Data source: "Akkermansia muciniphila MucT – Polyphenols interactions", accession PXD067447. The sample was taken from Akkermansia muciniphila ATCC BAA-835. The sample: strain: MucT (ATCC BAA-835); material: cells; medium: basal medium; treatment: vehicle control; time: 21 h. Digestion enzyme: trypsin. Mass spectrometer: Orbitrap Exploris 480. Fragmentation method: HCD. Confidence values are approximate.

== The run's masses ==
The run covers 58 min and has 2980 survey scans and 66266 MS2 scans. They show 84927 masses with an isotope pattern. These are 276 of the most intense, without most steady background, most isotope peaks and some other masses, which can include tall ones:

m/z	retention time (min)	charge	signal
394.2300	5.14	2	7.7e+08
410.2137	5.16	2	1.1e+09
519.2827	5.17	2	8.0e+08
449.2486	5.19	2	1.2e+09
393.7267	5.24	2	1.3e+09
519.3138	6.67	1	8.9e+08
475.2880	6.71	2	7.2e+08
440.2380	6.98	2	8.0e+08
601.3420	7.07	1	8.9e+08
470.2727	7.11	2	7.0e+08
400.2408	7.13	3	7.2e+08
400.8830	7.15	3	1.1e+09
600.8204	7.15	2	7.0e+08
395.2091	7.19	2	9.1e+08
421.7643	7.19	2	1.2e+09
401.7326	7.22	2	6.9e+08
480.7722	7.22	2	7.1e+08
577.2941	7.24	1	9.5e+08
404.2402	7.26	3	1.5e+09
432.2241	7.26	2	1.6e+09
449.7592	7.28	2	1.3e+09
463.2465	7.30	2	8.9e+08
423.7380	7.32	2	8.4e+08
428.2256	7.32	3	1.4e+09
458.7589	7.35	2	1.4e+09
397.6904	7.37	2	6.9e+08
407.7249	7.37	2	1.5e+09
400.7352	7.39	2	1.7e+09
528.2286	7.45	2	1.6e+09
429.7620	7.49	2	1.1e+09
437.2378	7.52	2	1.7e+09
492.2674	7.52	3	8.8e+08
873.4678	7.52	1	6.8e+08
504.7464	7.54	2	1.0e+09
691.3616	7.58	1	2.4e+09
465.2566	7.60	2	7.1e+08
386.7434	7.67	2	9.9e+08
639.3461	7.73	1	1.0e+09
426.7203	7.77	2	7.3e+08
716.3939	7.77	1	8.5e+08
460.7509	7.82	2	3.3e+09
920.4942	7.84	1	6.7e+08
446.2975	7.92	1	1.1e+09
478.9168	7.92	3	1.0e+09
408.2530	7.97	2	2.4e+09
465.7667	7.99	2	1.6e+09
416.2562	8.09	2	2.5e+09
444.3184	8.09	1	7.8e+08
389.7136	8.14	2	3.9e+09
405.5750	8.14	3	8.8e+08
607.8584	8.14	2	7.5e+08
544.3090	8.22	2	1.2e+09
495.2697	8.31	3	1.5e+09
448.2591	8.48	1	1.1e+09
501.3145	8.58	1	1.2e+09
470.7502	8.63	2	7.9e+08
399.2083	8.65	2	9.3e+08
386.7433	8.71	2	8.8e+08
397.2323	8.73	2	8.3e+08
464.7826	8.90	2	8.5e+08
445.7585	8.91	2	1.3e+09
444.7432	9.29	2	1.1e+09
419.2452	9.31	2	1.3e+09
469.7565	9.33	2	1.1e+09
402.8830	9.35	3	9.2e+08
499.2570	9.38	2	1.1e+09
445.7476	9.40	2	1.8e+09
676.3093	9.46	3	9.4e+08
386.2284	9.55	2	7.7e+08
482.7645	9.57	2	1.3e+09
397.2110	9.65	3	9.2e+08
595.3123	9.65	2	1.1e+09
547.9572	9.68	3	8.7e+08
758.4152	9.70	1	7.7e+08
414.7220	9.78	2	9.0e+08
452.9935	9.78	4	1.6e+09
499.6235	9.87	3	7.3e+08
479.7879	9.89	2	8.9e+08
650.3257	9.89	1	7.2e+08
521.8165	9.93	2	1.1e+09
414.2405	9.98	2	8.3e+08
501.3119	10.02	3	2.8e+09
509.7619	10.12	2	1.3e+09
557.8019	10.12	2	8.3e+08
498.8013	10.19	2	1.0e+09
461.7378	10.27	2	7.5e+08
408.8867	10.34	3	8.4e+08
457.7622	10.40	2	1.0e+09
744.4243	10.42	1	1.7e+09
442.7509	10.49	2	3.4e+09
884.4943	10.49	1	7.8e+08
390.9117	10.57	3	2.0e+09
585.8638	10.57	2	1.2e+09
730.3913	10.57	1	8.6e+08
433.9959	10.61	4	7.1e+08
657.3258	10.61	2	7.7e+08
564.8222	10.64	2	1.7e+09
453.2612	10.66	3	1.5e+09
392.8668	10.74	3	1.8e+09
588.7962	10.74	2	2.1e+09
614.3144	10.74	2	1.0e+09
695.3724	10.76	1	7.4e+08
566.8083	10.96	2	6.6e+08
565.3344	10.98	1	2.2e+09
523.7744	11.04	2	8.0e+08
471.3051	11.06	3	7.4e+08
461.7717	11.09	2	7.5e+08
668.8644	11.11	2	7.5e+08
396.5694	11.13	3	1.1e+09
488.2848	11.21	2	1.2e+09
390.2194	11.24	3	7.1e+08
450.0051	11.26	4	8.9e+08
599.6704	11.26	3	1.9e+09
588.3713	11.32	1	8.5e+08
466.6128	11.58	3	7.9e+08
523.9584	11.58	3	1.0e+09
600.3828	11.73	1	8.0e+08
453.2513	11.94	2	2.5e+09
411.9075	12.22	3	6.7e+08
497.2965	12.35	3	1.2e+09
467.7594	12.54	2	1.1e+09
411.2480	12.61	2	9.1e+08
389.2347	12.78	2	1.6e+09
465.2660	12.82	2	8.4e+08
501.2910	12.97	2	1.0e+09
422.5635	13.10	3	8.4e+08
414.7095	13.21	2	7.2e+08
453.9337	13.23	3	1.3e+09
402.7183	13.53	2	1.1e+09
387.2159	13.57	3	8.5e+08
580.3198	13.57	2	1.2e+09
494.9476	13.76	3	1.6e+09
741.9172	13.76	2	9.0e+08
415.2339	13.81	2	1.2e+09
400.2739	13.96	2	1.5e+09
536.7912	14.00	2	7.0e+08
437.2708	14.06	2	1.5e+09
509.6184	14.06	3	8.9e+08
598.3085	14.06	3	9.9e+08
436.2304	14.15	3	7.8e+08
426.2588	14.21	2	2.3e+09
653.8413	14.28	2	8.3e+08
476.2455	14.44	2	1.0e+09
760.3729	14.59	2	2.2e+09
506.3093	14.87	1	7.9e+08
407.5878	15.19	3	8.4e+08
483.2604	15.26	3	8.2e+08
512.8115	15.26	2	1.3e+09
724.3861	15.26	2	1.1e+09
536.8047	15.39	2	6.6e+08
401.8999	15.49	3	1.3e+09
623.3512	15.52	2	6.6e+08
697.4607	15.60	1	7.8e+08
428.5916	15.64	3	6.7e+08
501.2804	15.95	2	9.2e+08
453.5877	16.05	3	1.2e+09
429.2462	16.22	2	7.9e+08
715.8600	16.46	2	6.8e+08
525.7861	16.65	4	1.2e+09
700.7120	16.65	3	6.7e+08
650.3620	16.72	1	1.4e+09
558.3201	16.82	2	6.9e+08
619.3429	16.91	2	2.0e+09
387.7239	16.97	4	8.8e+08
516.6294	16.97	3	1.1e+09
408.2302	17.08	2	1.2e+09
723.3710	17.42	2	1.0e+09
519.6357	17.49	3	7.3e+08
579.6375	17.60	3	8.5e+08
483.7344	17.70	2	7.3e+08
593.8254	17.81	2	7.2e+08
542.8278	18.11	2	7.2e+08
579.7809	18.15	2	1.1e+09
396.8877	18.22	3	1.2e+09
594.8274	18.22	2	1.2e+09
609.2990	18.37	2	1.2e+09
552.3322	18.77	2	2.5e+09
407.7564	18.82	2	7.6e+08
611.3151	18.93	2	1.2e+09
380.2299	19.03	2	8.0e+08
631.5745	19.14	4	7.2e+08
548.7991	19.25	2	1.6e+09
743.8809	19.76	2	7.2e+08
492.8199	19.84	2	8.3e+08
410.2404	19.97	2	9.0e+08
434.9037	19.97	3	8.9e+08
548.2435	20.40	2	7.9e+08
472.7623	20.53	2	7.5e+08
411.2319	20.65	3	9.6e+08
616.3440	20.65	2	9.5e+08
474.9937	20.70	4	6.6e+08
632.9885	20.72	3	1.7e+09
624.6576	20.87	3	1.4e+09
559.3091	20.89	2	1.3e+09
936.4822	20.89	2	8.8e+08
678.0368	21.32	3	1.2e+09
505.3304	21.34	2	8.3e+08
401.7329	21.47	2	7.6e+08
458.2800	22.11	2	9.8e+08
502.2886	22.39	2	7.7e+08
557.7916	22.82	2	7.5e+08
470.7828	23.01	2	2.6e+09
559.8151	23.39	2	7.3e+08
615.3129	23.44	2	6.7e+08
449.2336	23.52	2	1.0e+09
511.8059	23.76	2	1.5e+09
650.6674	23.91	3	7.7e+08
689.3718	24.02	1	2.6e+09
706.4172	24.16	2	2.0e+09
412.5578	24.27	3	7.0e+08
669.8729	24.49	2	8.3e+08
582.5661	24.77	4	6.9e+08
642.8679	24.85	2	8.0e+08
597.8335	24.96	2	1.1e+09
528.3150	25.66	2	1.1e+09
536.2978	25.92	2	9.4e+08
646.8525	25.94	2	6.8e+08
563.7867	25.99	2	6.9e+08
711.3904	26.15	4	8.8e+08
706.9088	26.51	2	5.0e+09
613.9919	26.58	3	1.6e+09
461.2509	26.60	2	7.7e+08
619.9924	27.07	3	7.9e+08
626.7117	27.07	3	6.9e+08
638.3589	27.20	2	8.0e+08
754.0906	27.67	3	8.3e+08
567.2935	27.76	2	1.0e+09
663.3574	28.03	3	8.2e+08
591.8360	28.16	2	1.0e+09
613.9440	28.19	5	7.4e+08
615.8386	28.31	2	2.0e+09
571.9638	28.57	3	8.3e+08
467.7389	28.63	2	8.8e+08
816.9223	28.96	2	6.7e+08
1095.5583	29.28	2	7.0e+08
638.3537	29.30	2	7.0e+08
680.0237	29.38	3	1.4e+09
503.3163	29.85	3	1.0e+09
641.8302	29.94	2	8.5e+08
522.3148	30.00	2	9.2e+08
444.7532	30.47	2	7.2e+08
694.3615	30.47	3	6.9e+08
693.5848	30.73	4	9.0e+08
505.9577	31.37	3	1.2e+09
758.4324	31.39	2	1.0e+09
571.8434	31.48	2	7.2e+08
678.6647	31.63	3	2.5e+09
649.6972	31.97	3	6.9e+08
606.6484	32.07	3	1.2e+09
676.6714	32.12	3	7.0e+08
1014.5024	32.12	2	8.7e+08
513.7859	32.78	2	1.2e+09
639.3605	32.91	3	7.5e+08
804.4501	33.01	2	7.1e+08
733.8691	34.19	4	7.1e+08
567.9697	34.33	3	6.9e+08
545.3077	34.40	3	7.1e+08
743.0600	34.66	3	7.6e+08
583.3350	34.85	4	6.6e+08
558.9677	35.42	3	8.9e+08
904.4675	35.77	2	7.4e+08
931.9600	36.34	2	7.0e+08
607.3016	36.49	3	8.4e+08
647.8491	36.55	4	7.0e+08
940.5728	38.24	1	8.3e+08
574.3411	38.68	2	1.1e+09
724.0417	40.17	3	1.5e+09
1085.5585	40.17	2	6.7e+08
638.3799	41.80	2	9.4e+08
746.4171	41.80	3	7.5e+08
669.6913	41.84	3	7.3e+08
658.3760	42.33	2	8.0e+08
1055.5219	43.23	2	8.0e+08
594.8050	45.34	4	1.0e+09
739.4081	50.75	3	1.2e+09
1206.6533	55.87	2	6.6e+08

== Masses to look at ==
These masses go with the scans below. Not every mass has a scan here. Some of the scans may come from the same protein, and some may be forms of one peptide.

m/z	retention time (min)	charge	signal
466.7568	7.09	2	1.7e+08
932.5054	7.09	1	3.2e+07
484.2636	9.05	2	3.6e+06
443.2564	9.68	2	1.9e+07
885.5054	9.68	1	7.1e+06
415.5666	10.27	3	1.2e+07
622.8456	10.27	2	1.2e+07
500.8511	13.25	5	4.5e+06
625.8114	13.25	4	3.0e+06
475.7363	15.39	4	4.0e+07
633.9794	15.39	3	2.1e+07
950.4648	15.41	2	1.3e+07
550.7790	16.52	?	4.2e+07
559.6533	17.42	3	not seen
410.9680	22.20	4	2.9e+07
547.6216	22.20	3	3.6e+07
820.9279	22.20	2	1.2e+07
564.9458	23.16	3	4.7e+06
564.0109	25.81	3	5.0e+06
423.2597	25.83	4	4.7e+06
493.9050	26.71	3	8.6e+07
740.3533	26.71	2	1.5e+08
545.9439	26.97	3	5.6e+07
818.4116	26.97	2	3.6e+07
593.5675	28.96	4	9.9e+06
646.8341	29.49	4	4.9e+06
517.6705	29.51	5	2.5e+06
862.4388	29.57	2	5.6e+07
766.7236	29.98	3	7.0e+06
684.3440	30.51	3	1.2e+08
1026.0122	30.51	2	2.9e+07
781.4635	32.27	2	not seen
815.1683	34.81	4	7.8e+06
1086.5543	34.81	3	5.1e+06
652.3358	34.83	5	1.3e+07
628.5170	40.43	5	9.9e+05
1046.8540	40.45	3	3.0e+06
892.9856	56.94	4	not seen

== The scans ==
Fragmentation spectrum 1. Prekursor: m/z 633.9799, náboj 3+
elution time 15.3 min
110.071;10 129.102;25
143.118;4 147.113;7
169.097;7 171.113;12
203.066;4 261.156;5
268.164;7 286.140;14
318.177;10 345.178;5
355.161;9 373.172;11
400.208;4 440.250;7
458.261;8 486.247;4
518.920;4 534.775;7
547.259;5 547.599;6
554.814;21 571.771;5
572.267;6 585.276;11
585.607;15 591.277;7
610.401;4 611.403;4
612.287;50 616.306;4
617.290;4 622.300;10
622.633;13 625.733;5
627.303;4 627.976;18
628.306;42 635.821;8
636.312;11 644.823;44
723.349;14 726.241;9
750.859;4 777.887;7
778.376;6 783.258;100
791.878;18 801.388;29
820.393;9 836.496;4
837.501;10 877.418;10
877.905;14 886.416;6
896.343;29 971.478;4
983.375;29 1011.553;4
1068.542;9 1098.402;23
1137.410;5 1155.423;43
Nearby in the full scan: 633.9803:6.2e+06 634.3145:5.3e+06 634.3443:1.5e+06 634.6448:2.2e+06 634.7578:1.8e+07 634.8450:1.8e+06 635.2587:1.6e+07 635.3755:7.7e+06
Peak assignments:
147.113 y1 +K
261.156 y2 +N
318.177 y3 +G
644.823 y11^2+
750.859 y13^2+ +PD
400.208 b3 +WGR
612.287 b5 +PD
723.349 b12^2+
791.878 b13^2+ +H
820.393 b14^2+ +G
877.418 b15^2+ +N
129.102 y1-H2O
635.821 y11-H2O^2+
636.312 y11-NH3^2+
627.976 prec-H2O^3+
628.306 prec-NH3^3+
110.071 immonium H
Top candidate: WGRPDLRENYTGHGNK [0.90]

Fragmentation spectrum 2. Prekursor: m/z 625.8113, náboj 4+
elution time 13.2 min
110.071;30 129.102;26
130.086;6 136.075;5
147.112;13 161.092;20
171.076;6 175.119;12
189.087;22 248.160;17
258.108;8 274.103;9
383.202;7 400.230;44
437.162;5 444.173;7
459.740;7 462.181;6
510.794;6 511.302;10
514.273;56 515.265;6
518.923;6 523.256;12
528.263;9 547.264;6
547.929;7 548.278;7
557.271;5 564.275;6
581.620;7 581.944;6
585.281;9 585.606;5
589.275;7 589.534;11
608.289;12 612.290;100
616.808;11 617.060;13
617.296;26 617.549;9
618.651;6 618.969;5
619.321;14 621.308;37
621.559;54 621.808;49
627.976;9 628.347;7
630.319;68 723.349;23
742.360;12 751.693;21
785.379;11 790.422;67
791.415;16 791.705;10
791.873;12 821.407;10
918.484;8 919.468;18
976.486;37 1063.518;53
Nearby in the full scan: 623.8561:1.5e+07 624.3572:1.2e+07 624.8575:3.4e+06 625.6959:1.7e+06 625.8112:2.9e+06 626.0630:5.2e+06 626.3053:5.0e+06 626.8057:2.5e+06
Relative to scan 1, the neutral mass is about 600.30 Da heavier. Shared peaks include scan 1's b5, b12^2+, b13^2+ and y1. Moved by the same mass: scan 1's y3 to 918.484 (y8 here).
Peak assignments:
147.112 y1 +K
248.160 y2 +T
548.278 y4 +YH
619.321 y5 +A
918.484 y8 +GNK
459.740 y8^2+
630.319 y16^3+
612.290 b5
723.349 b12^2+
791.873 b13^2+ +H
547.264 b14^3+ +G
585.281 b15^3+ +N
627.976 b16^3+ +K
751.693 b19^3+ +AYH
785.379 b20^3+ +T
129.102 y1-H2O
130.086 y1-NH3
621.308 prec-H2O^4+
621.559 prec-NH3^4+
110.071 immonium H
136.075 immonium Y
621.808 prec-NH3^4+ isotope
Top candidate: WGRPDLRENYTGHGNKAYHTK [0.90]
Probable second peptide in the scan: TSSGEYINPQR/2 at m/z 626.30, with y1 175.119, b2 189.087, y3 400.230, b5 462.181, y4 514.273, y6 790.422, y7 919.468, y8 976.486, y9 1063.518

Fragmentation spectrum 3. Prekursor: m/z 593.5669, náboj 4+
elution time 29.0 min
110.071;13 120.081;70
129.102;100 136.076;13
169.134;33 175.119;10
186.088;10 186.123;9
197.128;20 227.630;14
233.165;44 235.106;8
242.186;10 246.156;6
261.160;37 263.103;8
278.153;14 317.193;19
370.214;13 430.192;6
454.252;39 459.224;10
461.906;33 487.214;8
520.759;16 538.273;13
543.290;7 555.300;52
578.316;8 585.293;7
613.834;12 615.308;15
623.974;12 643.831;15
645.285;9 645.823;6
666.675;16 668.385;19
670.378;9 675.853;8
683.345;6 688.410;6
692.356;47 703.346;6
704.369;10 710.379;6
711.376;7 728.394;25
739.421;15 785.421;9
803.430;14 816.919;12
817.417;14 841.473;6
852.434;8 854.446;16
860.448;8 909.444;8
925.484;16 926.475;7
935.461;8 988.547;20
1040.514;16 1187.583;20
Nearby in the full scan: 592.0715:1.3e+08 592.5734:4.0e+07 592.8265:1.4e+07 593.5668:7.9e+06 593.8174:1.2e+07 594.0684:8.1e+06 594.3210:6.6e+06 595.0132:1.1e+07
Peak assignments:
175.119 y1 +R
246.156 y2 +A
317.193 y3 +A
454.252 y4 +H
227.630 y4^2+
555.300 y5 +T
278.153 y5^2+
668.385 y6 +L
739.421 y7 +A
370.214 y7^2+
854.446 y8 +D
925.484 y9 +A
1040.514 y10 +D
520.759 y10^2+
1187.583 y11 +F
643.831 y12^2+ +V
692.356 y13^2+ +P
461.906 y13^3+
935.461 y18^2+
623.974 y18^3+
666.675 y19^3+ +K
704.369 y20^3+ +I
261.160 b2 +FL
688.410 b6
803.430 b7 +D
860.448 b8 +G
988.547 b9 +K
816.919 b15^2+
852.434 b16^2+ +A
538.273 y5-NH3
585.293 y11-H2O^2+
683.345 y13-H2O^2+
785.421 b7-H2O
233.165 a2
169.134 internal PV-CO
186.123 internal KG
197.128 internal PV
235.106 internal FD-CO
242.186 internal IK
263.103 internal FD
430.192 internal KGED
459.224 internal PVFD
645.285 internal PVFDAD
110.071 immonium H
120.081 immonium F
817.417 b15^2+ isotope
Top candidate: FLIKGEDGKPVFDADALTHAAR [0.99]

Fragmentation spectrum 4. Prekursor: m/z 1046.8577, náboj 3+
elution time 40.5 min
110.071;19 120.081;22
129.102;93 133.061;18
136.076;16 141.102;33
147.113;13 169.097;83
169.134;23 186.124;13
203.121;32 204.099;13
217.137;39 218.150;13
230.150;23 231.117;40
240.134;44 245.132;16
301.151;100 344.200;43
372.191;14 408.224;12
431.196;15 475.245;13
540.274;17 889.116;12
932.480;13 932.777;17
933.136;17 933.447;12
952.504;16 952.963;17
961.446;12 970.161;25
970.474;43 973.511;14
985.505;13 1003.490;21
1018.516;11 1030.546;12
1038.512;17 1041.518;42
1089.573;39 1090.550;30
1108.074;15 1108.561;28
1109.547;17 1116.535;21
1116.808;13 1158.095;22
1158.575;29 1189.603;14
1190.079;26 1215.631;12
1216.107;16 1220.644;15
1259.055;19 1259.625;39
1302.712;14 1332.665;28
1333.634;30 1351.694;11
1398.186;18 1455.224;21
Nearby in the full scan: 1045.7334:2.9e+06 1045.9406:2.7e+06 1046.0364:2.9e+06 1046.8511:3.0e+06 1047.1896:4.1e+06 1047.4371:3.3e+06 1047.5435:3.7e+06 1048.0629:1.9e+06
Peak assignments:
147.113 y1 +K
218.150 y2 +A
973.511 y8
1089.573 y18^2+
1158.095 y19^2+ +H
1332.665 y22^2+ +FSD
1398.186 y23^2+ +M
231.117 b2 +MV
344.200 b3 +L
475.245 b4 +M
129.102 y1-H2O
203.121 a2
110.071 immonium H
120.081 immonium F
Top candidate: MVLMFSDHPDIFEFINTKNRQEDIAK [0.90]

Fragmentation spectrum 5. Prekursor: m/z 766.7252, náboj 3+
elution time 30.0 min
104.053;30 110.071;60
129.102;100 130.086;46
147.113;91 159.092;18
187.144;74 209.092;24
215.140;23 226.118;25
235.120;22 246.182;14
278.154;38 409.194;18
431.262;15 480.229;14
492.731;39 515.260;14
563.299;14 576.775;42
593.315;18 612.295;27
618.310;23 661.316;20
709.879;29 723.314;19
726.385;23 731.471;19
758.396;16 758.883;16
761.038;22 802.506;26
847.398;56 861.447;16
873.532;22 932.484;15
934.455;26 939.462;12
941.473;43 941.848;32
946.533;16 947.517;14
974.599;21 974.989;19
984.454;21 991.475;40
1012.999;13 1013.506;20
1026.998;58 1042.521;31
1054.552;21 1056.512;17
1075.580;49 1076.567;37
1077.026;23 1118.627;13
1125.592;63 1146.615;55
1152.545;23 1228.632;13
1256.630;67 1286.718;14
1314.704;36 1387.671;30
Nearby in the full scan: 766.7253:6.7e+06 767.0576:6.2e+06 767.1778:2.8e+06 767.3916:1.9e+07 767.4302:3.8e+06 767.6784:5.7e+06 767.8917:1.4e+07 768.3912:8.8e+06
Peak assignments:
147.113 y1 +K
246.182 y2 +V
431.262 y4 +NA
661.316 y6 +DD
847.398 y7 +W
984.454 y8 +H
492.731 y8^2+
1152.545 y10 +PA
576.775 y10^2+
612.295 y11^2+ +A
1042.521 y18^2+
215.140 b2 +TI
946.533 b8
1075.580 b9 +E
1146.615 b10 +A
1314.704 b12 +PA
726.385 b13^2+ +H
934.455 b16^2+ +WDD
991.475 b17^2+ +N
1026.998 b18^2+ +A
129.102 y1-H2O
130.086 y1-NH3
187.144 a2
1118.627 a10
1286.718 a12
110.071 immonium H
159.092 immonium W
Top candidate: TIYERLGLEAPAHWDDNAVK [0.99]

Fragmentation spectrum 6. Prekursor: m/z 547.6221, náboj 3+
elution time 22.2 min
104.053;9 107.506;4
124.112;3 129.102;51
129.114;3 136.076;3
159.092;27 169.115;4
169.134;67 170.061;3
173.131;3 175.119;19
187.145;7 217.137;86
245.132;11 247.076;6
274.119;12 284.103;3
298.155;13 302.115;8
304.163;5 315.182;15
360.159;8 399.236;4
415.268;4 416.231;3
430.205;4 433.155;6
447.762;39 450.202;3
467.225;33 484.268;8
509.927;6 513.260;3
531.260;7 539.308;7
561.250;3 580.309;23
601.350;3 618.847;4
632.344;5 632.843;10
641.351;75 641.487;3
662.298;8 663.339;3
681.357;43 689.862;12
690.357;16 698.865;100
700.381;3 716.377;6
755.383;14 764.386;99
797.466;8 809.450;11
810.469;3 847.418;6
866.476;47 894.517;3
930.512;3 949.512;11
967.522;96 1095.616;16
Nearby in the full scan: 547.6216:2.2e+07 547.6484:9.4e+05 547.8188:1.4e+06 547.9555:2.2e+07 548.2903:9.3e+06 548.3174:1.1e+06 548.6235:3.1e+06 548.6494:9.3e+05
Peak assignments:
175.119 y1 +R
304.163 y2 +E
467.225 y3 +Y
580.309 y4 +I
681.357 y5 +T
809.450 y6 +K
866.476 y7 +G
967.522 y8 +T
484.268 y8^2+
1095.616 y9 +K
641.351 y10^2+ +W
698.865 y11^2+ +D
764.386 y12^2+ +M
509.927 y12^3+
245.132 b2 +IM
360.159 b3 +D
450.202 y3-NH3
949.512 y8-H2O
539.308 y9-H2O^2+
632.344 y10-H2O^2+
632.843 y10-NH3^2+
689.862 y11-H2O^2+
690.357 y11-NH3^2+
755.383 y12-H2O^2+
217.137 a2
247.076 internal MD
274.119 internal DW-CO
302.115 internal DW
315.182 internal WK
415.268 internal KTGK
416.231 internal WKT
433.155 internal MDW
531.260 internal DWKT
561.250 internal MDWK
104.053 immonium M
129.114 immonium R
136.076 immonium Y
159.092 immonium W
Top candidate: IMDWKTGKTIYER [0.99]

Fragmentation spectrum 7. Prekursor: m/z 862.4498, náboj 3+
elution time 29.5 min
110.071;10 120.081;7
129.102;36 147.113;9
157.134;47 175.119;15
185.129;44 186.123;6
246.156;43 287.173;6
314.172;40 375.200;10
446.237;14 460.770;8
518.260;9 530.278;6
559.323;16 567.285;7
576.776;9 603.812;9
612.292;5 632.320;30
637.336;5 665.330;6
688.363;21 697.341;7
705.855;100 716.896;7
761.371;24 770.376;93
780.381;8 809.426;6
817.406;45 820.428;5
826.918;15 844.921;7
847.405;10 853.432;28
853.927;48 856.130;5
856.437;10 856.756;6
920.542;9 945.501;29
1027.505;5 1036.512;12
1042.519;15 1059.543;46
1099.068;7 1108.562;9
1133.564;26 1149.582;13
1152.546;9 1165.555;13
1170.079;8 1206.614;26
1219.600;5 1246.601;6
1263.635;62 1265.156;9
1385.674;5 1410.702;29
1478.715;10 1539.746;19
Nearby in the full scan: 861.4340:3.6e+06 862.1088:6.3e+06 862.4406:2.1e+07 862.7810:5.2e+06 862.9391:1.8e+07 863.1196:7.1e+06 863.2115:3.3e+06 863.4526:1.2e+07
Peak assignments:
147.113 y1 +K
847.405 y7
1152.546 y10 +PAH
576.776 y10^2+
612.292 y11^2+ +A
1042.519 y18^2+
1099.068 y19^2+ +I
1149.582 y20^2+ +T
809.426 y21^3+ +K
287.173 b3 +TGK
716.896 b13^2+
1170.079 b21^2+
1219.600 b22^2+ +V
129.102 y1-H2O
856.437 prec-NH3^3+
110.071 immonium H
Top candidate: TGKTIYERLGLEAPAHWDDNAVK as its M+1 isotope [0.85]

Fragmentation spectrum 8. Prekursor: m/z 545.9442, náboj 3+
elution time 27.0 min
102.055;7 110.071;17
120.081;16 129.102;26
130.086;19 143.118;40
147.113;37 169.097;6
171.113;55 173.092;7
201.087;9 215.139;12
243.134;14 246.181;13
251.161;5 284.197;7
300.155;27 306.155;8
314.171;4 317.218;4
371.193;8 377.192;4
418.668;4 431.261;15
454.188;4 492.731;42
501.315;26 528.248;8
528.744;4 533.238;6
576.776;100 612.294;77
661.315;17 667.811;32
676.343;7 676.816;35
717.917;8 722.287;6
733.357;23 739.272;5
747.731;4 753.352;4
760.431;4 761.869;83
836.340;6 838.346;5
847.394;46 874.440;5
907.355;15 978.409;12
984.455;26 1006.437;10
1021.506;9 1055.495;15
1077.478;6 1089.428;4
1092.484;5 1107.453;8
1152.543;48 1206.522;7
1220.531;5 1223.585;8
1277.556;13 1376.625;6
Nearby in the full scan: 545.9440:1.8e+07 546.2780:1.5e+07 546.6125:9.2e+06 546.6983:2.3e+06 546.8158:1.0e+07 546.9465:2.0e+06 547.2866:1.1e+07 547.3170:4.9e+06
Compared with scan 5, this peptide measures about 662.34 Da lighter. The peaks in common include scan 5's y4, y6, y7, y8, y8^2+, y10, y10^2+ and y11^2+. Moved by the same mass: scan 5's b8 to 284.197 (b3 here).
Peak assignments:
147.113 y1 +K
246.181 y2 +V
317.218 y3 +A
431.261 y4 +N
661.315 y6 +DD
847.394 y7 +W
984.455 y8 +H
492.731 y8^2+
1055.495 y9 +A
528.248 y9^2+
1152.543 y10 +P
576.776 y10^2+
1223.585 y11 +A
612.294 y11^2+
676.816 y12^2+ +E
733.357 y13^2+ +L
761.869 y14^2+ +G
171.113 b2 +LG
284.197 b3 +L
129.102 y1-H2O
130.086 y1-NH3
667.811 y12-H2O^2+
753.352 y14-NH3^2+
143.118 a2
169.097 internal AP
173.092 internal EA-CO
201.087 internal EA
215.139 internal LE-CO
243.134 internal LE
300.155 internal GLE
306.155 internal PAH
314.171 internal LEA
371.193 internal GLEA
377.192 internal APAH
722.287 internal PAHWDD
102.055 immonium E
110.071 immonium H
Top candidate: LGLEAPAHWDDNAVK [0.99]

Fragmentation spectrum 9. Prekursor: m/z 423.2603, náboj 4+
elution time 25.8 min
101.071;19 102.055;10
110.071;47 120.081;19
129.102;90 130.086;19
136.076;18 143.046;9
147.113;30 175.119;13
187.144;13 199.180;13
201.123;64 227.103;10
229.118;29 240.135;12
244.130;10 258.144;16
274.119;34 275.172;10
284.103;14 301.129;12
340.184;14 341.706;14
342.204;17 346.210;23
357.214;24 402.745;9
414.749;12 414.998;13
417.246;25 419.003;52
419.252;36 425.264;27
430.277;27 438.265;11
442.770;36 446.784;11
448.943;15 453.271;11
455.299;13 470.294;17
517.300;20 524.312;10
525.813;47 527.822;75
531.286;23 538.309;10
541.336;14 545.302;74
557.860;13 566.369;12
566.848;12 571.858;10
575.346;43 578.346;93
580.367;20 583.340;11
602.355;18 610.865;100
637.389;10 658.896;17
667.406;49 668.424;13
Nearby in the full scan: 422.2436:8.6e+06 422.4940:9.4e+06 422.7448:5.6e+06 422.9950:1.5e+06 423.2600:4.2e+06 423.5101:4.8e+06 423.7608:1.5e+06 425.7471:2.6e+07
Peak assignments:
147.113 y1 +K
275.172 y2 +Q
346.210 y3 +A
417.246 y4 +A
531.286 y5 +N
525.813 y9^2+
575.346 y10^2+ +V
610.865 y11^2+ +A
667.406 y12^2+ +L
244.130 b2 +KD
357.214 b3 +L
470.294 b4 +L
541.336 b5 +A
455.299 b8^2+ +VLR
580.367 b10^2+ +LH
637.389 b11^2+ +N
425.264 b11^3+
448.943 b12^3+ +A
129.102 y1-H2O
130.086 y1-NH3
258.144 y2-NH3
517.300 y9-NH3^2+
602.355 y11-NH3^2+
658.896 y12-NH3^2+
227.103 b2-NH3
340.184 b3-NH3
453.271 b4-NH3
524.312 b5-NH3
446.784 b8-NH3^2+
571.858 b10-NH3^2+
419.003 prec-NH3^4+
201.123 internal DL-CO
229.118 internal DL
342.204 internal DLL
101.071 immonium Q
110.071 immonium H
419.252 prec-NH3^4+ isotope
Top candidate: KDLLAVLRLHNAAQK [0.99]

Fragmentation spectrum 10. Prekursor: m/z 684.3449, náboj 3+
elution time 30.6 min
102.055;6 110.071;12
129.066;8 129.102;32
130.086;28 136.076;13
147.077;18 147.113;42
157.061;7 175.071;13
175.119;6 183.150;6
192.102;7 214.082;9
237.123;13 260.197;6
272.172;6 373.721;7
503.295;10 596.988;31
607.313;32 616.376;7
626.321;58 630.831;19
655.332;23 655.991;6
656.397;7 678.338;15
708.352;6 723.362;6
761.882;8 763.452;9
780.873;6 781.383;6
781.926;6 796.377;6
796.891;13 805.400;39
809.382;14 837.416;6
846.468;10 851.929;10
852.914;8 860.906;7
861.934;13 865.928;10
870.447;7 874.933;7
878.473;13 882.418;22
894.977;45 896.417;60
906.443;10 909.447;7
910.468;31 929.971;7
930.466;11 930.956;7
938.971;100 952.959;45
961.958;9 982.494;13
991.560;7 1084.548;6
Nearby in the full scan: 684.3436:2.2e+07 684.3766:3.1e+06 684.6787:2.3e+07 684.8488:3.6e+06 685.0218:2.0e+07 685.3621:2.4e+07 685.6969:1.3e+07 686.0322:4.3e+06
Peak assignments:
147.113 y1 +K
260.197 y2 +I
373.721 y7^2+
630.831 y11^2+
761.882 y13^2+ +FD
805.400 y14^2+ +S
861.934 y15^2+ +I
910.468 y16^2+ +P
607.313 y16^3+
938.971 y17^2+ +G
626.321 y17^3+
982.494 y18^2+ +S
655.332 y18^3+
175.071 b2 +SS
896.417 b17^2+
952.959 b18^2+ +I
129.102 y1-H2O
130.086 y1-NH3
796.891 y14-NH3^2+
929.971 y17-H2O^2+
930.466 y17-NH3^2+
157.061 b2-H2O
214.082 b3-H2O
147.077 a2
678.338 prec-H2O^3+
129.066 internal AG
Top candidate: SSGPISFDRGWDRMAGAIK [0.99]

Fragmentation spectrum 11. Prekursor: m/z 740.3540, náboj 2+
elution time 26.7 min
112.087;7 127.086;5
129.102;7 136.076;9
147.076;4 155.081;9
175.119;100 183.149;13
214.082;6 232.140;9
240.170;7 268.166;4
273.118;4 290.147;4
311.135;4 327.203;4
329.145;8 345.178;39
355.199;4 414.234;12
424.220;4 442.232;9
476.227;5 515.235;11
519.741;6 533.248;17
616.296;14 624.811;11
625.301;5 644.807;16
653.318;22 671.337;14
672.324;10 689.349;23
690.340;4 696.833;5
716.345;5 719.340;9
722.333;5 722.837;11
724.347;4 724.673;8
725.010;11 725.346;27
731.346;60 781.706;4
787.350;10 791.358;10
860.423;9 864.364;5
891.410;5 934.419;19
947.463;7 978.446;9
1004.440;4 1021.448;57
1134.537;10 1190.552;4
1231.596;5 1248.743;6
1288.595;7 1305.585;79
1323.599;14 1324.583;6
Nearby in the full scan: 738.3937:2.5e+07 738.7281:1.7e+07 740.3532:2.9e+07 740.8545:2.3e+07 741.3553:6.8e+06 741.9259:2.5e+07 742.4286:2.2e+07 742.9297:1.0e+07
Relative to scan 10, the neutral mass is about 571.32 Da lighter. Shifted by that mass, divided by the ion's charge: scan 10's y14^2+ to 519.741 (y8^2+ here), y16^2+ to 624.811 (y10^2+ here), y17^2+ to 653.318 (y11^2+ here), y18^2+ to 696.833 (y12^2+ here).
Peak assignments:
175.119 y1 +R
290.147 y2 +D
476.227 y3 +W
533.248 y4 +G
689.349 y5 +R
519.741 y8^2+ +SFD
624.811 y10^2+ +PI
653.318 y11^2+ +G
696.833 y12^2+ +S
329.145 b4
442.232 b5 +I
791.358 b8 +SFD
947.463 b9 +R
1190.552 b11 +GW
1305.585 b12 +D
273.118 y2-NH3
515.235 y4-H2O
671.337 y5-H2O
672.324 y5-NH3
787.350 y6-NH3
934.419 y7-NH3
1021.448 y8-NH3
1134.537 y9-NH3
1231.596 y10-NH3
616.296 y10-NH3^2+
1288.595 y11-NH3
644.807 y11-NH3^2+
214.082 b3-H2O
311.135 b4-H2O
424.220 b5-H2O
147.076 a2
414.234 a5
731.346 prec-H2O^2+
127.086 internal GP-CO
155.081 internal GP
268.166 internal GPI
355.199 internal SGPI
112.087 immonium R-NH3
Top candidate: SSGPISFDRGWDR [0.99]

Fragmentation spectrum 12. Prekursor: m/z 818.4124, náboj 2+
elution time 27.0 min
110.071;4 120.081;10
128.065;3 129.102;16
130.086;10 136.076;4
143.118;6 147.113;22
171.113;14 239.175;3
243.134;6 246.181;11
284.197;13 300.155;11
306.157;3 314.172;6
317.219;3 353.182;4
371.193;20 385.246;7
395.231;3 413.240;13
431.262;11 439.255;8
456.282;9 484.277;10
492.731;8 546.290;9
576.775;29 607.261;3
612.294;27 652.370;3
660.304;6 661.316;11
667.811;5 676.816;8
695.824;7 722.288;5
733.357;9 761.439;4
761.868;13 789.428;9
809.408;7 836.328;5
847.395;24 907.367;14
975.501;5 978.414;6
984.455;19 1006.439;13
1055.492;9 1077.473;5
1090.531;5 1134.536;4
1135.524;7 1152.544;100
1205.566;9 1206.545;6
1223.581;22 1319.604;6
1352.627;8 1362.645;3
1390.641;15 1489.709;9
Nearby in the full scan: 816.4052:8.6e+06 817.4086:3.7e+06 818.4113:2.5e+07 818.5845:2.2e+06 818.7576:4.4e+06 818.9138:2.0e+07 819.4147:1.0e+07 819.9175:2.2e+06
Same neutral mass as scan 8, at another charge and at about the same time. The peaks in common include that scan's y9, y10, y10^2+, y11, y11^2+, y12^2+, y13^2+ and y14^2+.
Peak assignments:
147.113 y1 +K
246.181 y2 +V
317.219 y3 +A
431.262 y4 +N
546.290 y5 +D
661.316 y6 +D
847.395 y7 +W
984.455 y8 +H
492.731 y8^2+
1055.492 y9 +A
1152.544 y10 +P
576.775 y10^2+
1223.581 y11 +A
612.294 y11^2+
1352.627 y12 +E
676.816 y12^2+
733.357 y13^2+ +L
761.868 y14^2+ +G
171.113 b2 +LG
284.197 b3 +L
413.240 b4 +E
484.277 b5 +A
652.370 b7 +PA
789.428 b8 +H
975.501 b9 +W
1090.531 b10 +D
1205.566 b11 +D
1319.604 b12 +N
660.304 b12^2+
1390.641 b13 +A
695.824 b13^2+
1489.709 b14 +V
129.102 y1-H2O
130.086 y1-NH3
1134.536 y10-H2O
1135.524 y10-NH3
1206.545 y11-NH3
667.811 y12-H2O^2+
395.231 b4-H2O
143.118 a2
385.246 a4
456.282 a5
1362.645 a13
809.408 prec-H2O^2+
243.134 internal LE
300.155 internal GLE
306.157 internal PAH
314.172 internal LEA
371.193 internal GLEA
607.261 internal PAHWD
722.288 internal PAHWDD
110.071 immonium H
Top candidate: LGLEAPAHWDDNAVK [0.99]

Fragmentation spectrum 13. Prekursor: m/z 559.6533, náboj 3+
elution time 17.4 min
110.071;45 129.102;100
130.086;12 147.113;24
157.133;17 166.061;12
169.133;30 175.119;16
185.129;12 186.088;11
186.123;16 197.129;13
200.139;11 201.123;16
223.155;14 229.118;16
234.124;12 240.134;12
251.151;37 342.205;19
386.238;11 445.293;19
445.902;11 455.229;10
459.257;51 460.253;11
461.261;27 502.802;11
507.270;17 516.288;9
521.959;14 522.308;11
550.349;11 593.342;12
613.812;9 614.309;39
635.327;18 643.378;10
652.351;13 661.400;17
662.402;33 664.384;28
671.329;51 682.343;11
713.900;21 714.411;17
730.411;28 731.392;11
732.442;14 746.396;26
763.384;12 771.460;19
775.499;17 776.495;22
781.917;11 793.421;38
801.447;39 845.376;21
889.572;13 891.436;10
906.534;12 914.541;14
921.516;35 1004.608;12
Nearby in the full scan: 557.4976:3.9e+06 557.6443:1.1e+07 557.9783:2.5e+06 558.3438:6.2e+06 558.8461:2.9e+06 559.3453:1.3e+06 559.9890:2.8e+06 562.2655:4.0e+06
Peak assignments:
147.113 y1 +K
459.257 y4 +PSQ
643.378 y6 +AL
730.411 y7 +S
801.447 y8 +A
713.900 y14^2+
521.959 y15^3+ +H
251.151 b2 +LH
507.270 b5 +NAA
635.327 b6 +Q
129.102 y1-H2O
130.086 y1-NH3
746.396 b7-NH3
223.155 a2
110.071 immonium H
Top candidate: LHNAAQKLASALPSQK [0.99]

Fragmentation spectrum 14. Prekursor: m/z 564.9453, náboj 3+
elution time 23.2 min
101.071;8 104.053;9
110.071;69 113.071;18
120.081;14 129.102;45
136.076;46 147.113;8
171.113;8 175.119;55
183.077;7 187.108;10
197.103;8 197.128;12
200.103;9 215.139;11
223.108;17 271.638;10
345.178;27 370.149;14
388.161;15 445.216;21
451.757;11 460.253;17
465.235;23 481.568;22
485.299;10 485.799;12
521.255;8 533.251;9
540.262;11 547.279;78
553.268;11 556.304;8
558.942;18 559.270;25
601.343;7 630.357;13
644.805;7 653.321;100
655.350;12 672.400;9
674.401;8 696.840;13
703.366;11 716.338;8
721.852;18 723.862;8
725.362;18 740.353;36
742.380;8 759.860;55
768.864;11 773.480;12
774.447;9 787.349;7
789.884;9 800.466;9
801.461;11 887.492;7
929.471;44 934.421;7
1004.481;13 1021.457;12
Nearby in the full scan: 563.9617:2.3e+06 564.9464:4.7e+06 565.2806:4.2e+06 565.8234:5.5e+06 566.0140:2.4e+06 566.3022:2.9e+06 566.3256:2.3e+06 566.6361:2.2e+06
Relative to scan 11, the neutral mass is about 213.12 Da heavier. Recurring here: scan 11's y1, y4, y11^2+ and y12^2+. Moved by the same mass: scan 11's b5 to 655.350 (b7 here), b8 to 1004.481 (b10 here).
Peak assignments:
175.119 y1 +R
533.251 y4 +GWD
345.178 y5^2+ +R
653.321 y11^2+
696.840 y12^2+ +S
740.353 y13^2+ +S
445.216 b5
271.638 b6^2+ +P
655.350 b7 +I
742.380 b8 +S
1004.481 b10 +FD
759.860 b14^2+
787.349 y6-NH3
934.421 y7-NH3
1021.457 y8-NH3
644.805 y11-NH3^2+
197.103 b2-NH3
725.362 b8-NH3
558.942 prec-H2O^3+
559.270 prec-NH3^3+
120.081 immonium F
Top candidate: GRSSGPISFDRGWDR [0.99]

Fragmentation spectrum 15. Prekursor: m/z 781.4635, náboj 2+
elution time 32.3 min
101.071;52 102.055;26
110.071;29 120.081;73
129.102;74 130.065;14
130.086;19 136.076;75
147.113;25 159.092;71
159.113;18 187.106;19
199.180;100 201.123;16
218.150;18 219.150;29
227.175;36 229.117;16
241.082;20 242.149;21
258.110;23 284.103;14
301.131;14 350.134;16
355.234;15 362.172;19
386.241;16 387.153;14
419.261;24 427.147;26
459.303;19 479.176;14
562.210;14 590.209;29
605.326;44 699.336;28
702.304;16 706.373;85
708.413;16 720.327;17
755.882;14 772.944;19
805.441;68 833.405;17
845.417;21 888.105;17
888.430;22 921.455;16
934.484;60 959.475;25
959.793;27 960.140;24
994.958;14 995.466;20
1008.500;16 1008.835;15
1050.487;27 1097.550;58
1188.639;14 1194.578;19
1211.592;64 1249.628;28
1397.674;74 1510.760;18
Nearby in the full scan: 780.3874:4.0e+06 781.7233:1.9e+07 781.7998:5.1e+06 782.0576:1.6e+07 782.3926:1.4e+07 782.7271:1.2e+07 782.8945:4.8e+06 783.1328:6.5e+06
Peak assignments:
147.113 y1 +K
229.117 b2 +DL
708.413 b13^2+
129.102 y1-H2O
130.086 y1-NH3
201.123 a2
772.944 prec-NH3^2+
101.071 immonium Q
110.071 immonium H
Top candidate: DLLAVLRLHNAAQK [0.60]
Probable second peptide in the scan: ILQEEGYIWNYEVTGEGSKK/3 at m/z 781.72, with b2 227.175, b3 355.234, y4 419.261, y6 605.326, y7 706.373, y8 805.441, b7 833.405, y9 934.484, y10 1097.550, y11 1211.592, y12 1397.674, y13 1510.760

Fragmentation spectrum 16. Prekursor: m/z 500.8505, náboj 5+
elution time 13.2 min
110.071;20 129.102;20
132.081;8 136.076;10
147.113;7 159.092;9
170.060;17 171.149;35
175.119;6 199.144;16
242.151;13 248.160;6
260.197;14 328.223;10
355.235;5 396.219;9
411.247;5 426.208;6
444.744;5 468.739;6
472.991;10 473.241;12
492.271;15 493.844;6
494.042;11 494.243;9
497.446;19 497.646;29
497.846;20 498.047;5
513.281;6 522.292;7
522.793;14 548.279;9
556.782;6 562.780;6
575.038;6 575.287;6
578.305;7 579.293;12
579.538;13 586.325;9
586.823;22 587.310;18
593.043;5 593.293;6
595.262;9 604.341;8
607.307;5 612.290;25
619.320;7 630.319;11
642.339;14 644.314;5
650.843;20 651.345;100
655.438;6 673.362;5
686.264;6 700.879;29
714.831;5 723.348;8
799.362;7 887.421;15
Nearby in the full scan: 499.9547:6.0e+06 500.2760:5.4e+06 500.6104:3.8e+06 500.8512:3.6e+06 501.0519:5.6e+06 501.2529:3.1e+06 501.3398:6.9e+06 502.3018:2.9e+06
Same neutral mass as scan 2, at another charge and at about the same time. Recurring here: that scan's b5, b12^2+, y1, y2, y4, y5 and y16^3+.
Peak assignments:
147.113 y1 +K
248.160 y2 +T
548.279 y4 +YH
619.320 y5 +A
556.782 y10^2+
607.307 y11^2+ +T
630.319 y16^3+
612.290 b5
562.780 b9^2+
644.314 b10^2+ +Y
723.348 b12^2+ +TG
129.102 y1-H2O
595.262 b5-NH3
714.831 b12-NH3^2+
497.446 prec-NH3^5+
426.208 internal GRPD
110.071 immonium H
136.076 immonium Y
159.092 immonium W
497.646 prec-NH3^5+ isotope
497.846 prec-NH3^5+ 2nd isotope
498.047 prec-NH3^5+ 3rd isotope
Top candidate: WGRPDLRENYTGHGNKAYHTK [0.90]

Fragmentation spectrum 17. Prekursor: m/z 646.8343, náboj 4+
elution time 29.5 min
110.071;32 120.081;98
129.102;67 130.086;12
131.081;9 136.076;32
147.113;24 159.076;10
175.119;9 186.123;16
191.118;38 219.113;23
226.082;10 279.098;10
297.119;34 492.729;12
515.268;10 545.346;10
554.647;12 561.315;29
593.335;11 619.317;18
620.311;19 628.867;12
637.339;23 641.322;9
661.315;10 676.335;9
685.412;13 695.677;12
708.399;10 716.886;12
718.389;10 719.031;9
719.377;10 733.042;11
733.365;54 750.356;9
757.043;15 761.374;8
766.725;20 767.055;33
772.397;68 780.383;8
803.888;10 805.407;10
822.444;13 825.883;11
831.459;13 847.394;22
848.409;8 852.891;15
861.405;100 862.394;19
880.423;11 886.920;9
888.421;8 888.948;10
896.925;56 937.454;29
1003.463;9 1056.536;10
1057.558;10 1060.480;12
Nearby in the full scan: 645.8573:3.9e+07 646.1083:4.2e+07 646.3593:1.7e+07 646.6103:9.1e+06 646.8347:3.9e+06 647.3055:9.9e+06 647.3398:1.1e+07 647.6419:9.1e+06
Against scan 5, this peptide measures about 286.15 Da heavier. Recurring here: that scan's y1, y6, y7 and y8^2+.
Peak assignments:
147.113 y1 +K
661.315 y6
847.394 y7 +W
492.729 y8^2+ +H
733.365 y13^2+
733.042 y19^3+
766.725 y20^3+ +T
159.076 b2 +TG
716.886 b13^2+
780.383 b21^3+
129.102 y1-H2O
130.086 y1-NH3
131.081 a2
110.071 immonium H
136.076 immonium Y
767.055 y20^3+ isotope
Top candidate: TGKTIYERLGLEAPAHWDDNAVK [0.90]
Probable second peptide in the scan: FAAERNQGEGFGDWSIR/3 at m/z 647.30, with y1 175.119, b2 219.113, y4 561.315, y8 937.454, b9 1003.463, b10 1060.480

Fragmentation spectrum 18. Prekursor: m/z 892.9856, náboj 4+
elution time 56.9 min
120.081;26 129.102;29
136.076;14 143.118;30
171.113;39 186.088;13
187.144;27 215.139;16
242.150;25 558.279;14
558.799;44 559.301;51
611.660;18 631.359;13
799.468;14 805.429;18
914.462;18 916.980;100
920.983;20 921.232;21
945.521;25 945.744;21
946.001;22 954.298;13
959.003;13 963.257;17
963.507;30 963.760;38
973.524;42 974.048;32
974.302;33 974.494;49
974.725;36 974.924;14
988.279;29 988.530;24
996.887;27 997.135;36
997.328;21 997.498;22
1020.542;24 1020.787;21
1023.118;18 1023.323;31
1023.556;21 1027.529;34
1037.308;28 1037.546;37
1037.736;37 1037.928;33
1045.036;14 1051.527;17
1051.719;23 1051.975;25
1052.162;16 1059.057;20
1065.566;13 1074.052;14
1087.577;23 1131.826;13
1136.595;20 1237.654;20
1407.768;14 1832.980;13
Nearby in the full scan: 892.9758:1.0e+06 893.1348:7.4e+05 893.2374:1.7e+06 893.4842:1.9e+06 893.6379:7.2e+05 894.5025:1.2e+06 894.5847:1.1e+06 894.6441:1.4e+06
Peak assignments:
631.359 y5
1065.566 y9
1136.595 y10 +A
1237.654 y11 +T
1407.768 y13 +GL
1832.980 y17
916.980 y17^2+
611.660 y17^3+
973.524 y18^2+ +L
215.139 b2 +TL
558.279 b5 +DDL
914.462 b8 +IEN
1027.529 b9 +I
129.102 y1-H2O
187.144 a2
186.088 internal AGG
136.076 immonium Y
Top candidate: TLDDLIENIIANAGGILPEAQGLTASYALHAYLK [0.90]

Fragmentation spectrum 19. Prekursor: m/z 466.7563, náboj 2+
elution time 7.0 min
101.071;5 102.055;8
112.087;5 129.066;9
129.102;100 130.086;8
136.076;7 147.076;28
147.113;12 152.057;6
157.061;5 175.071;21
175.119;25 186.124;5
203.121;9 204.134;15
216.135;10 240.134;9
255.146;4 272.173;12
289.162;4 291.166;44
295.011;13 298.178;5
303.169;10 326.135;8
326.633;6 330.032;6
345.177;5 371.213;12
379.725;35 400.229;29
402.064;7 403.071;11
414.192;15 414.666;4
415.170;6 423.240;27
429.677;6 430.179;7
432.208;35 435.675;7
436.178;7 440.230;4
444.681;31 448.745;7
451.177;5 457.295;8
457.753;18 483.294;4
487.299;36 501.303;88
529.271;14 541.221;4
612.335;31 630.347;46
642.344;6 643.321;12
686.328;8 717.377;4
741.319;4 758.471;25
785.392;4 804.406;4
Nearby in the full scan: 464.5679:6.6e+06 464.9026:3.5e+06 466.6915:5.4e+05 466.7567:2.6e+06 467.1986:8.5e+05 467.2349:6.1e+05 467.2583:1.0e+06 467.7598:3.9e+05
Peak assignments:
147.113 y1 +K
204.134 y2 +G
291.166 y3 +S
501.303 y5 +PI
630.347 y6 +E
379.725 y7^2+ +K
423.240 y8^2+ +S
175.071 b2 +SS
303.169 b3 +K
432.208 b4 +E
642.344 b6 +PI
129.102 y1-H2O
130.086 y1-NH3
186.124 y2-H2O
483.294 y5-H2O
612.335 y6-H2O
371.213 y7-NH3^2+
157.061 b2-H2O
147.076 a2
457.753 prec-H2O^2+
216.135 internal SK
298.178 internal PIS
345.177 internal SKE
102.055 immonium E
Top candidate: SSKEPISGK [0.99]

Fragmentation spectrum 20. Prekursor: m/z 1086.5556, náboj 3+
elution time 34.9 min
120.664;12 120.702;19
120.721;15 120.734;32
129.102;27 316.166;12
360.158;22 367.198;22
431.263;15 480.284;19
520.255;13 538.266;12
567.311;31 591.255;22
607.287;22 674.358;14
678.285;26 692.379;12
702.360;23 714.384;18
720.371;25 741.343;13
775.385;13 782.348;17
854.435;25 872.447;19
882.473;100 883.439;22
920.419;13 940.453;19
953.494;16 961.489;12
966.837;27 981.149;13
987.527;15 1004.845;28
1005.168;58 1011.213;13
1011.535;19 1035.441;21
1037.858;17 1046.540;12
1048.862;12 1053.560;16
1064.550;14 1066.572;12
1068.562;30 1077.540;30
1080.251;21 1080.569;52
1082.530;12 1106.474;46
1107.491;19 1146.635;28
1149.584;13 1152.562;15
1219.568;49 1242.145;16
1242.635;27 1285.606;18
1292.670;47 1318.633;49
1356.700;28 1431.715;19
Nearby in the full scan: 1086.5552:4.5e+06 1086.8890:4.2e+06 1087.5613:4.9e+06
Relative to scan 6, the neutral mass is about 1616.80 Da heavier. Recurring here: scan 6's b3. Moved by the same mass, divided by the ion's charge: that scan's y8^2+ to 1292.670 (y23^2+ here), y12^3+ to 1048.862 (y27^3+ here).
Peak assignments:
431.263 y4
1149.584 y20^2+
1242.145 y22^2+ +GK
1292.670 y23^2+ +T
966.837 y25^3+ +WK
1048.862 y27^3+ +MD
360.158 b3 +IMD
775.385 b6 +WKT
1053.560 b18^2+
1356.700 b23^2+
129.102 y1-H2O
Top candidate: IMDWKTGKTIYERLGLEAPAHWDDNAVK [0.90]
Probable second peptide in the scan: LAEDPSQIVLADEISPDTCR/2 at m/z 1086.53, with y5 591.255, b7 741.343, b8 854.435, y8 920.419, b9 953.494, y9 1035.441, y11 1219.568, y12 1318.633, y13 1431.715

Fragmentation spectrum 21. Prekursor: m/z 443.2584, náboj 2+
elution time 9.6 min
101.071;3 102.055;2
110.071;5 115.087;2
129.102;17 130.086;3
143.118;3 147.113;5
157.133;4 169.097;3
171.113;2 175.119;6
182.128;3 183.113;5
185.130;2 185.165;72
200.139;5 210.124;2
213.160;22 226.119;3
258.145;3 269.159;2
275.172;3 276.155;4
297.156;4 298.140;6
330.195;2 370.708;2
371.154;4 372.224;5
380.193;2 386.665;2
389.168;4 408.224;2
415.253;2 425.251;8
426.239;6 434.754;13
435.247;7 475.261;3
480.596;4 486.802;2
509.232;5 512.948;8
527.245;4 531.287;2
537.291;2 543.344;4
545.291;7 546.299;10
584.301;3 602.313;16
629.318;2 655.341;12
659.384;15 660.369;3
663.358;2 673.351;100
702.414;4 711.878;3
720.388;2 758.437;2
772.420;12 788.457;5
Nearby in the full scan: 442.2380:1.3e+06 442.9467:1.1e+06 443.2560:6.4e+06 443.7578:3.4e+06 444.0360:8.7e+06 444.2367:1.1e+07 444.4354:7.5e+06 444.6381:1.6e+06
Peak assignments:
147.113 y1 +K
276.155 y2 +E
545.291 y5 +TPA
602.313 y6 +G
673.351 y7 +A
772.420 y8 +V
213.160 b2 +LV
129.102 y1-H2O
130.086 y1-NH3
258.145 y2-H2O
584.301 y6-H2O
655.341 y7-H2O
185.165 a2
143.118 internal VA-CO
169.097 internal PA
171.113 internal VA
298.140 internal PAE
102.055 immonium E
Top candidate: LVAGTPAEK [0.99]

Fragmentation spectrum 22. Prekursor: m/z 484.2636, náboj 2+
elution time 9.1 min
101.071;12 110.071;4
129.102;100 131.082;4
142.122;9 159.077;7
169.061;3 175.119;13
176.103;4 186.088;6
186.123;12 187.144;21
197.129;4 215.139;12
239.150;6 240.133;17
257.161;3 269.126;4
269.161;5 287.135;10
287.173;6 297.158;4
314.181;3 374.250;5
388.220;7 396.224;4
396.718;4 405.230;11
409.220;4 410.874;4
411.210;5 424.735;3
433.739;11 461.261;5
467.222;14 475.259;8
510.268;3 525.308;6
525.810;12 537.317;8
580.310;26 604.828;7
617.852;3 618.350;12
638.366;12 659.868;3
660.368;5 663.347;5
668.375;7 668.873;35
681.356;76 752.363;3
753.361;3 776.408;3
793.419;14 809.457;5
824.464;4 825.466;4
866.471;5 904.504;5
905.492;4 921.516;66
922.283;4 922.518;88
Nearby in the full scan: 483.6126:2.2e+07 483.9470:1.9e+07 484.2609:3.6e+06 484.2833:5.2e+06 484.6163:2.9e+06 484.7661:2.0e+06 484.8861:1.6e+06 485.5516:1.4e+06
Against scan 6, this peptide measures about 673.33 Da lighter. Recurring here: that scan's y1, y3, y4, y5, y6 and y7.
Peak assignments:
175.119 y1 +R
467.222 y3 +YE
580.310 y4 +I
681.356 y5 +T
809.457 y6 +K
405.230 y6^2+
866.471 y7 +G
433.739 y7^2+
159.077 b2 +TG
287.173 b3 +K
388.220 b4 +T
793.419 b7 +IYE
287.135 y2-NH3
663.347 y5-H2O
396.224 y6-H2O^2+
396.718 y6-NH3^2+
424.735 y7-H2O^2+
269.161 b3-H2O
131.082 a2
475.259 prec-H2O^2+
Top candidate: TGKTIYER [0.99]
Probable second peptide in the scan: ITGQKPSVTYARK/3 at m/z 483.61, with b2 215.139, y3 374.250, y4 537.317, y5 638.366, y7 824.464, y8 921.516

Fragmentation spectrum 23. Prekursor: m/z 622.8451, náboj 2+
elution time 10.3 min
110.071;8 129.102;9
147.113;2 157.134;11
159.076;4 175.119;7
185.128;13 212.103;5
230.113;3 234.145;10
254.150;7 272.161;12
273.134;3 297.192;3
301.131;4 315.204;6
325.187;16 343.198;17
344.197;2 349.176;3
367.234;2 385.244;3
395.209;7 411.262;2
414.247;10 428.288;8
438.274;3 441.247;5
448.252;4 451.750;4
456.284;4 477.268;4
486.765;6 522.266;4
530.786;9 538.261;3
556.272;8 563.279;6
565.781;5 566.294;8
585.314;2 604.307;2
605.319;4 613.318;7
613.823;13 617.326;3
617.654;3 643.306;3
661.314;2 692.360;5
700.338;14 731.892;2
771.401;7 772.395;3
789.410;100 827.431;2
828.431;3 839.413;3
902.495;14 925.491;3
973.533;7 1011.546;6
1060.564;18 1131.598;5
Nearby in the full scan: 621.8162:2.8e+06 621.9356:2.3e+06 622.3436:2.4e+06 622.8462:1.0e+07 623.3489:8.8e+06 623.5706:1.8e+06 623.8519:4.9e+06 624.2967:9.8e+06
Peak assignments:
147.113 y1 +K
234.145 y2 +S
349.176 y3 +D
477.268 y4 +K
692.360 y6 +SQ
789.410 y7 +P
395.209 y7^2+
902.495 y8 +L
451.750 y8^2+
973.533 y9 +A
1060.564 y10 +S
530.786 y10^2+
1131.598 y11 +A
185.128 b2 +LA
272.161 b3 +S
343.198 b4 +A
456.284 b5 +L
1011.546 b10
129.102 y1-H2O
771.401 y7-H2O
254.150 b3-H2O
325.187 b4-H2O
438.274 b5-H2O
157.134 a2
315.204 a4
428.288 a5
159.076 internal AS
212.103 internal ASA-H2O
230.113 internal ASA
441.247 internal PSQK
556.272 internal PSQKD
643.306 internal PSQKDS
Top candidate: LASALPSQKDSK [0.99]

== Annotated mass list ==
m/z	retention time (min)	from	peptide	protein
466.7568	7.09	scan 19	SSKEPISGK	Vitamin B12-dependent ribonucleotide reductase (B2UNR7)
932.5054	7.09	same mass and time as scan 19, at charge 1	SSKEPISGK	Vitamin B12-dependent ribonucleotide reductase (B2UNR7)
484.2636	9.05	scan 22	TGKTIYER	Vitamin B12-dependent ribonucleotide reductase (B2UNR7)
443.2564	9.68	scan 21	LVAGTPAEK	Vitamin B12-dependent ribonucleotide reductase (B2UNR7)
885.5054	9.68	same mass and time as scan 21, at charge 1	LVAGTPAEK	Vitamin B12-dependent ribonucleotide reductase (B2UNR7)
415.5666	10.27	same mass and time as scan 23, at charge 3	LASALPSQKDSK	Vitamin B12-dependent ribonucleotide reductase (B2UNR7)
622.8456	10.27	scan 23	LASALPSQKDSK	Vitamin B12-dependent ribonucleotide reductase (B2UNR7)
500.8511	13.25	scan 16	WGRPDLRENYTGHGNKAYHTK	Vitamin B12-dependent ribonucleotide reductase (B2UNR7)
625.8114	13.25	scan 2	WGRPDLRENYTGHGNKAYHTK	Vitamin B12-dependent ribonucleotide reductase (B2UNR7)
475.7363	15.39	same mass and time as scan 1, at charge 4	WGRPDLRENYTGHGNK	Vitamin B12-dependent ribonucleotide reductase (B2UNR7)
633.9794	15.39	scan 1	WGRPDLRENYTGHGNK	Vitamin B12-dependent ribonucleotide reductase (B2UNR7)
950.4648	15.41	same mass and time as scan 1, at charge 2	WGRPDLRENYTGHGNK	Vitamin B12-dependent ribonucleotide reductase (B2UNR7)
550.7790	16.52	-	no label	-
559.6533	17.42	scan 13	LHNAAQKLASALPSQK	Vitamin B12-dependent ribonucleotide reductase (B2UNR7)
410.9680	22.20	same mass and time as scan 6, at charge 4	IMDWKTGKTIYER	Vitamin B12-dependent ribonucleotide reductase (B2UNR7)
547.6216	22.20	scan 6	IMDWKTGKTIYER	Vitamin B12-dependent ribonucleotide reductase (B2UNR7)
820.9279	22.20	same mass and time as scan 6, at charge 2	IMDWKTGKTIYER	Vitamin B12-dependent ribonucleotide reductase (B2UNR7)
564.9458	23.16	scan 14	GRSSGPISFDRGWDR	Vitamin B12-dependent ribonucleotide reductase (B2UNR7)
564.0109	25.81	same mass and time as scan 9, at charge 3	KDLLAVLRLHNAAQK	Vitamin B12-dependent ribonucleotide reductase (B2UNR7)
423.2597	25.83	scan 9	KDLLAVLRLHNAAQK	Vitamin B12-dependent ribonucleotide reductase (B2UNR7)
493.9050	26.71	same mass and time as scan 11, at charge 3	SSGPISFDRGWDR	Vitamin B12-dependent ribonucleotide reductase (B2UNR7)
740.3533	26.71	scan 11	SSGPISFDRGWDR	Vitamin B12-dependent ribonucleotide reductase (B2UNR7)
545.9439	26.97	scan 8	LGLEAPAHWDDNAVK	Vitamin B12-dependent ribonucleotide reductase (B2UNR7)
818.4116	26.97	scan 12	LGLEAPAHWDDNAVK	Vitamin B12-dependent ribonucleotide reductase (B2UNR7)
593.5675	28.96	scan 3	FLIKGEDGKPVFDADALTHAAR	Vitamin B12-dependent ribonucleotide reductase (B2UNR7)
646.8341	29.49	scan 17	TGKTIYERLGLEAPAHWDDNAVK	Vitamin B12-dependent ribonucleotide reductase (B2UNR7)
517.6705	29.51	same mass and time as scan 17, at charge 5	TGKTIYERLGLEAPAHWDDNAVK	Vitamin B12-dependent ribonucleotide reductase (B2UNR7)
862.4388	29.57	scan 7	TGKTIYERLGLEAPAHWDDNAVK as its M+1 isotope	Vitamin B12-dependent ribonucleotide reductase (B2UNR7)
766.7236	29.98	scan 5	TIYERLGLEAPAHWDDNAVK	Vitamin B12-dependent ribonucleotide reductase (B2UNR7)
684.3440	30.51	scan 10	SSGPISFDRGWDRMAGAIK	Vitamin B12-dependent ribonucleotide reductase (B2UNR7)
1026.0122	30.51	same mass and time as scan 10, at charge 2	SSGPISFDRGWDRMAGAIK	Vitamin B12-dependent ribonucleotide reductase (B2UNR7)
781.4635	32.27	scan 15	DLLAVLRLHNAAQK (uncertain)	Vitamin B12-dependent ribonucleotide reductase (B2UNR7), if the peptide is right
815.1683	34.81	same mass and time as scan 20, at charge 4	IMDWKTGKTIYERLGLEAPAHWDDNAVK	Vitamin B12-dependent ribonucleotide reductase (B2UNR7)
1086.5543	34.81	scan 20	IMDWKTGKTIYERLGLEAPAHWDDNAVK	Vitamin B12-dependent ribonucleotide reductase (B2UNR7)
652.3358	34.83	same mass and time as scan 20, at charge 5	IMDWKTGKTIYERLGLEAPAHWDDNAVK	Vitamin B12-dependent ribonucleotide reductase (B2UNR7)
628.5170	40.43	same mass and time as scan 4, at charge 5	MVLMFSDHPDIFEFINTKNRQEDIAK	Vitamin B12-dependent ribonucleotide reductase (B2UNR7)
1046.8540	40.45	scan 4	MVLMFSDHPDIFEFINTKNRQEDIAK	Vitamin B12-dependent ribonucleotide reductase (B2UNR7)
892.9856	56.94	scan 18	TLDDLIENIIANAGGILPEAQGLTASYALHAYLK	Vitamin B12-dependent ribonucleotide reductase (B2UNR7)

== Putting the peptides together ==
- Scans 1, 2, 3, 4, 5, 6, 7, 8, 9, 10, 11, 12, 13, 14, 16, 17, 18, 19, 20, 21, 22 and 23: 19 peptides of Vitamin B12-dependent ribonucleotide reductase (Amuc_1970, B2UNR7). These scans cover residues 56-83, 165-185, 246-275, 286-311, 331-339, 475-496 and 586-646 of its 1180 residues. Scan 15 may belong here too.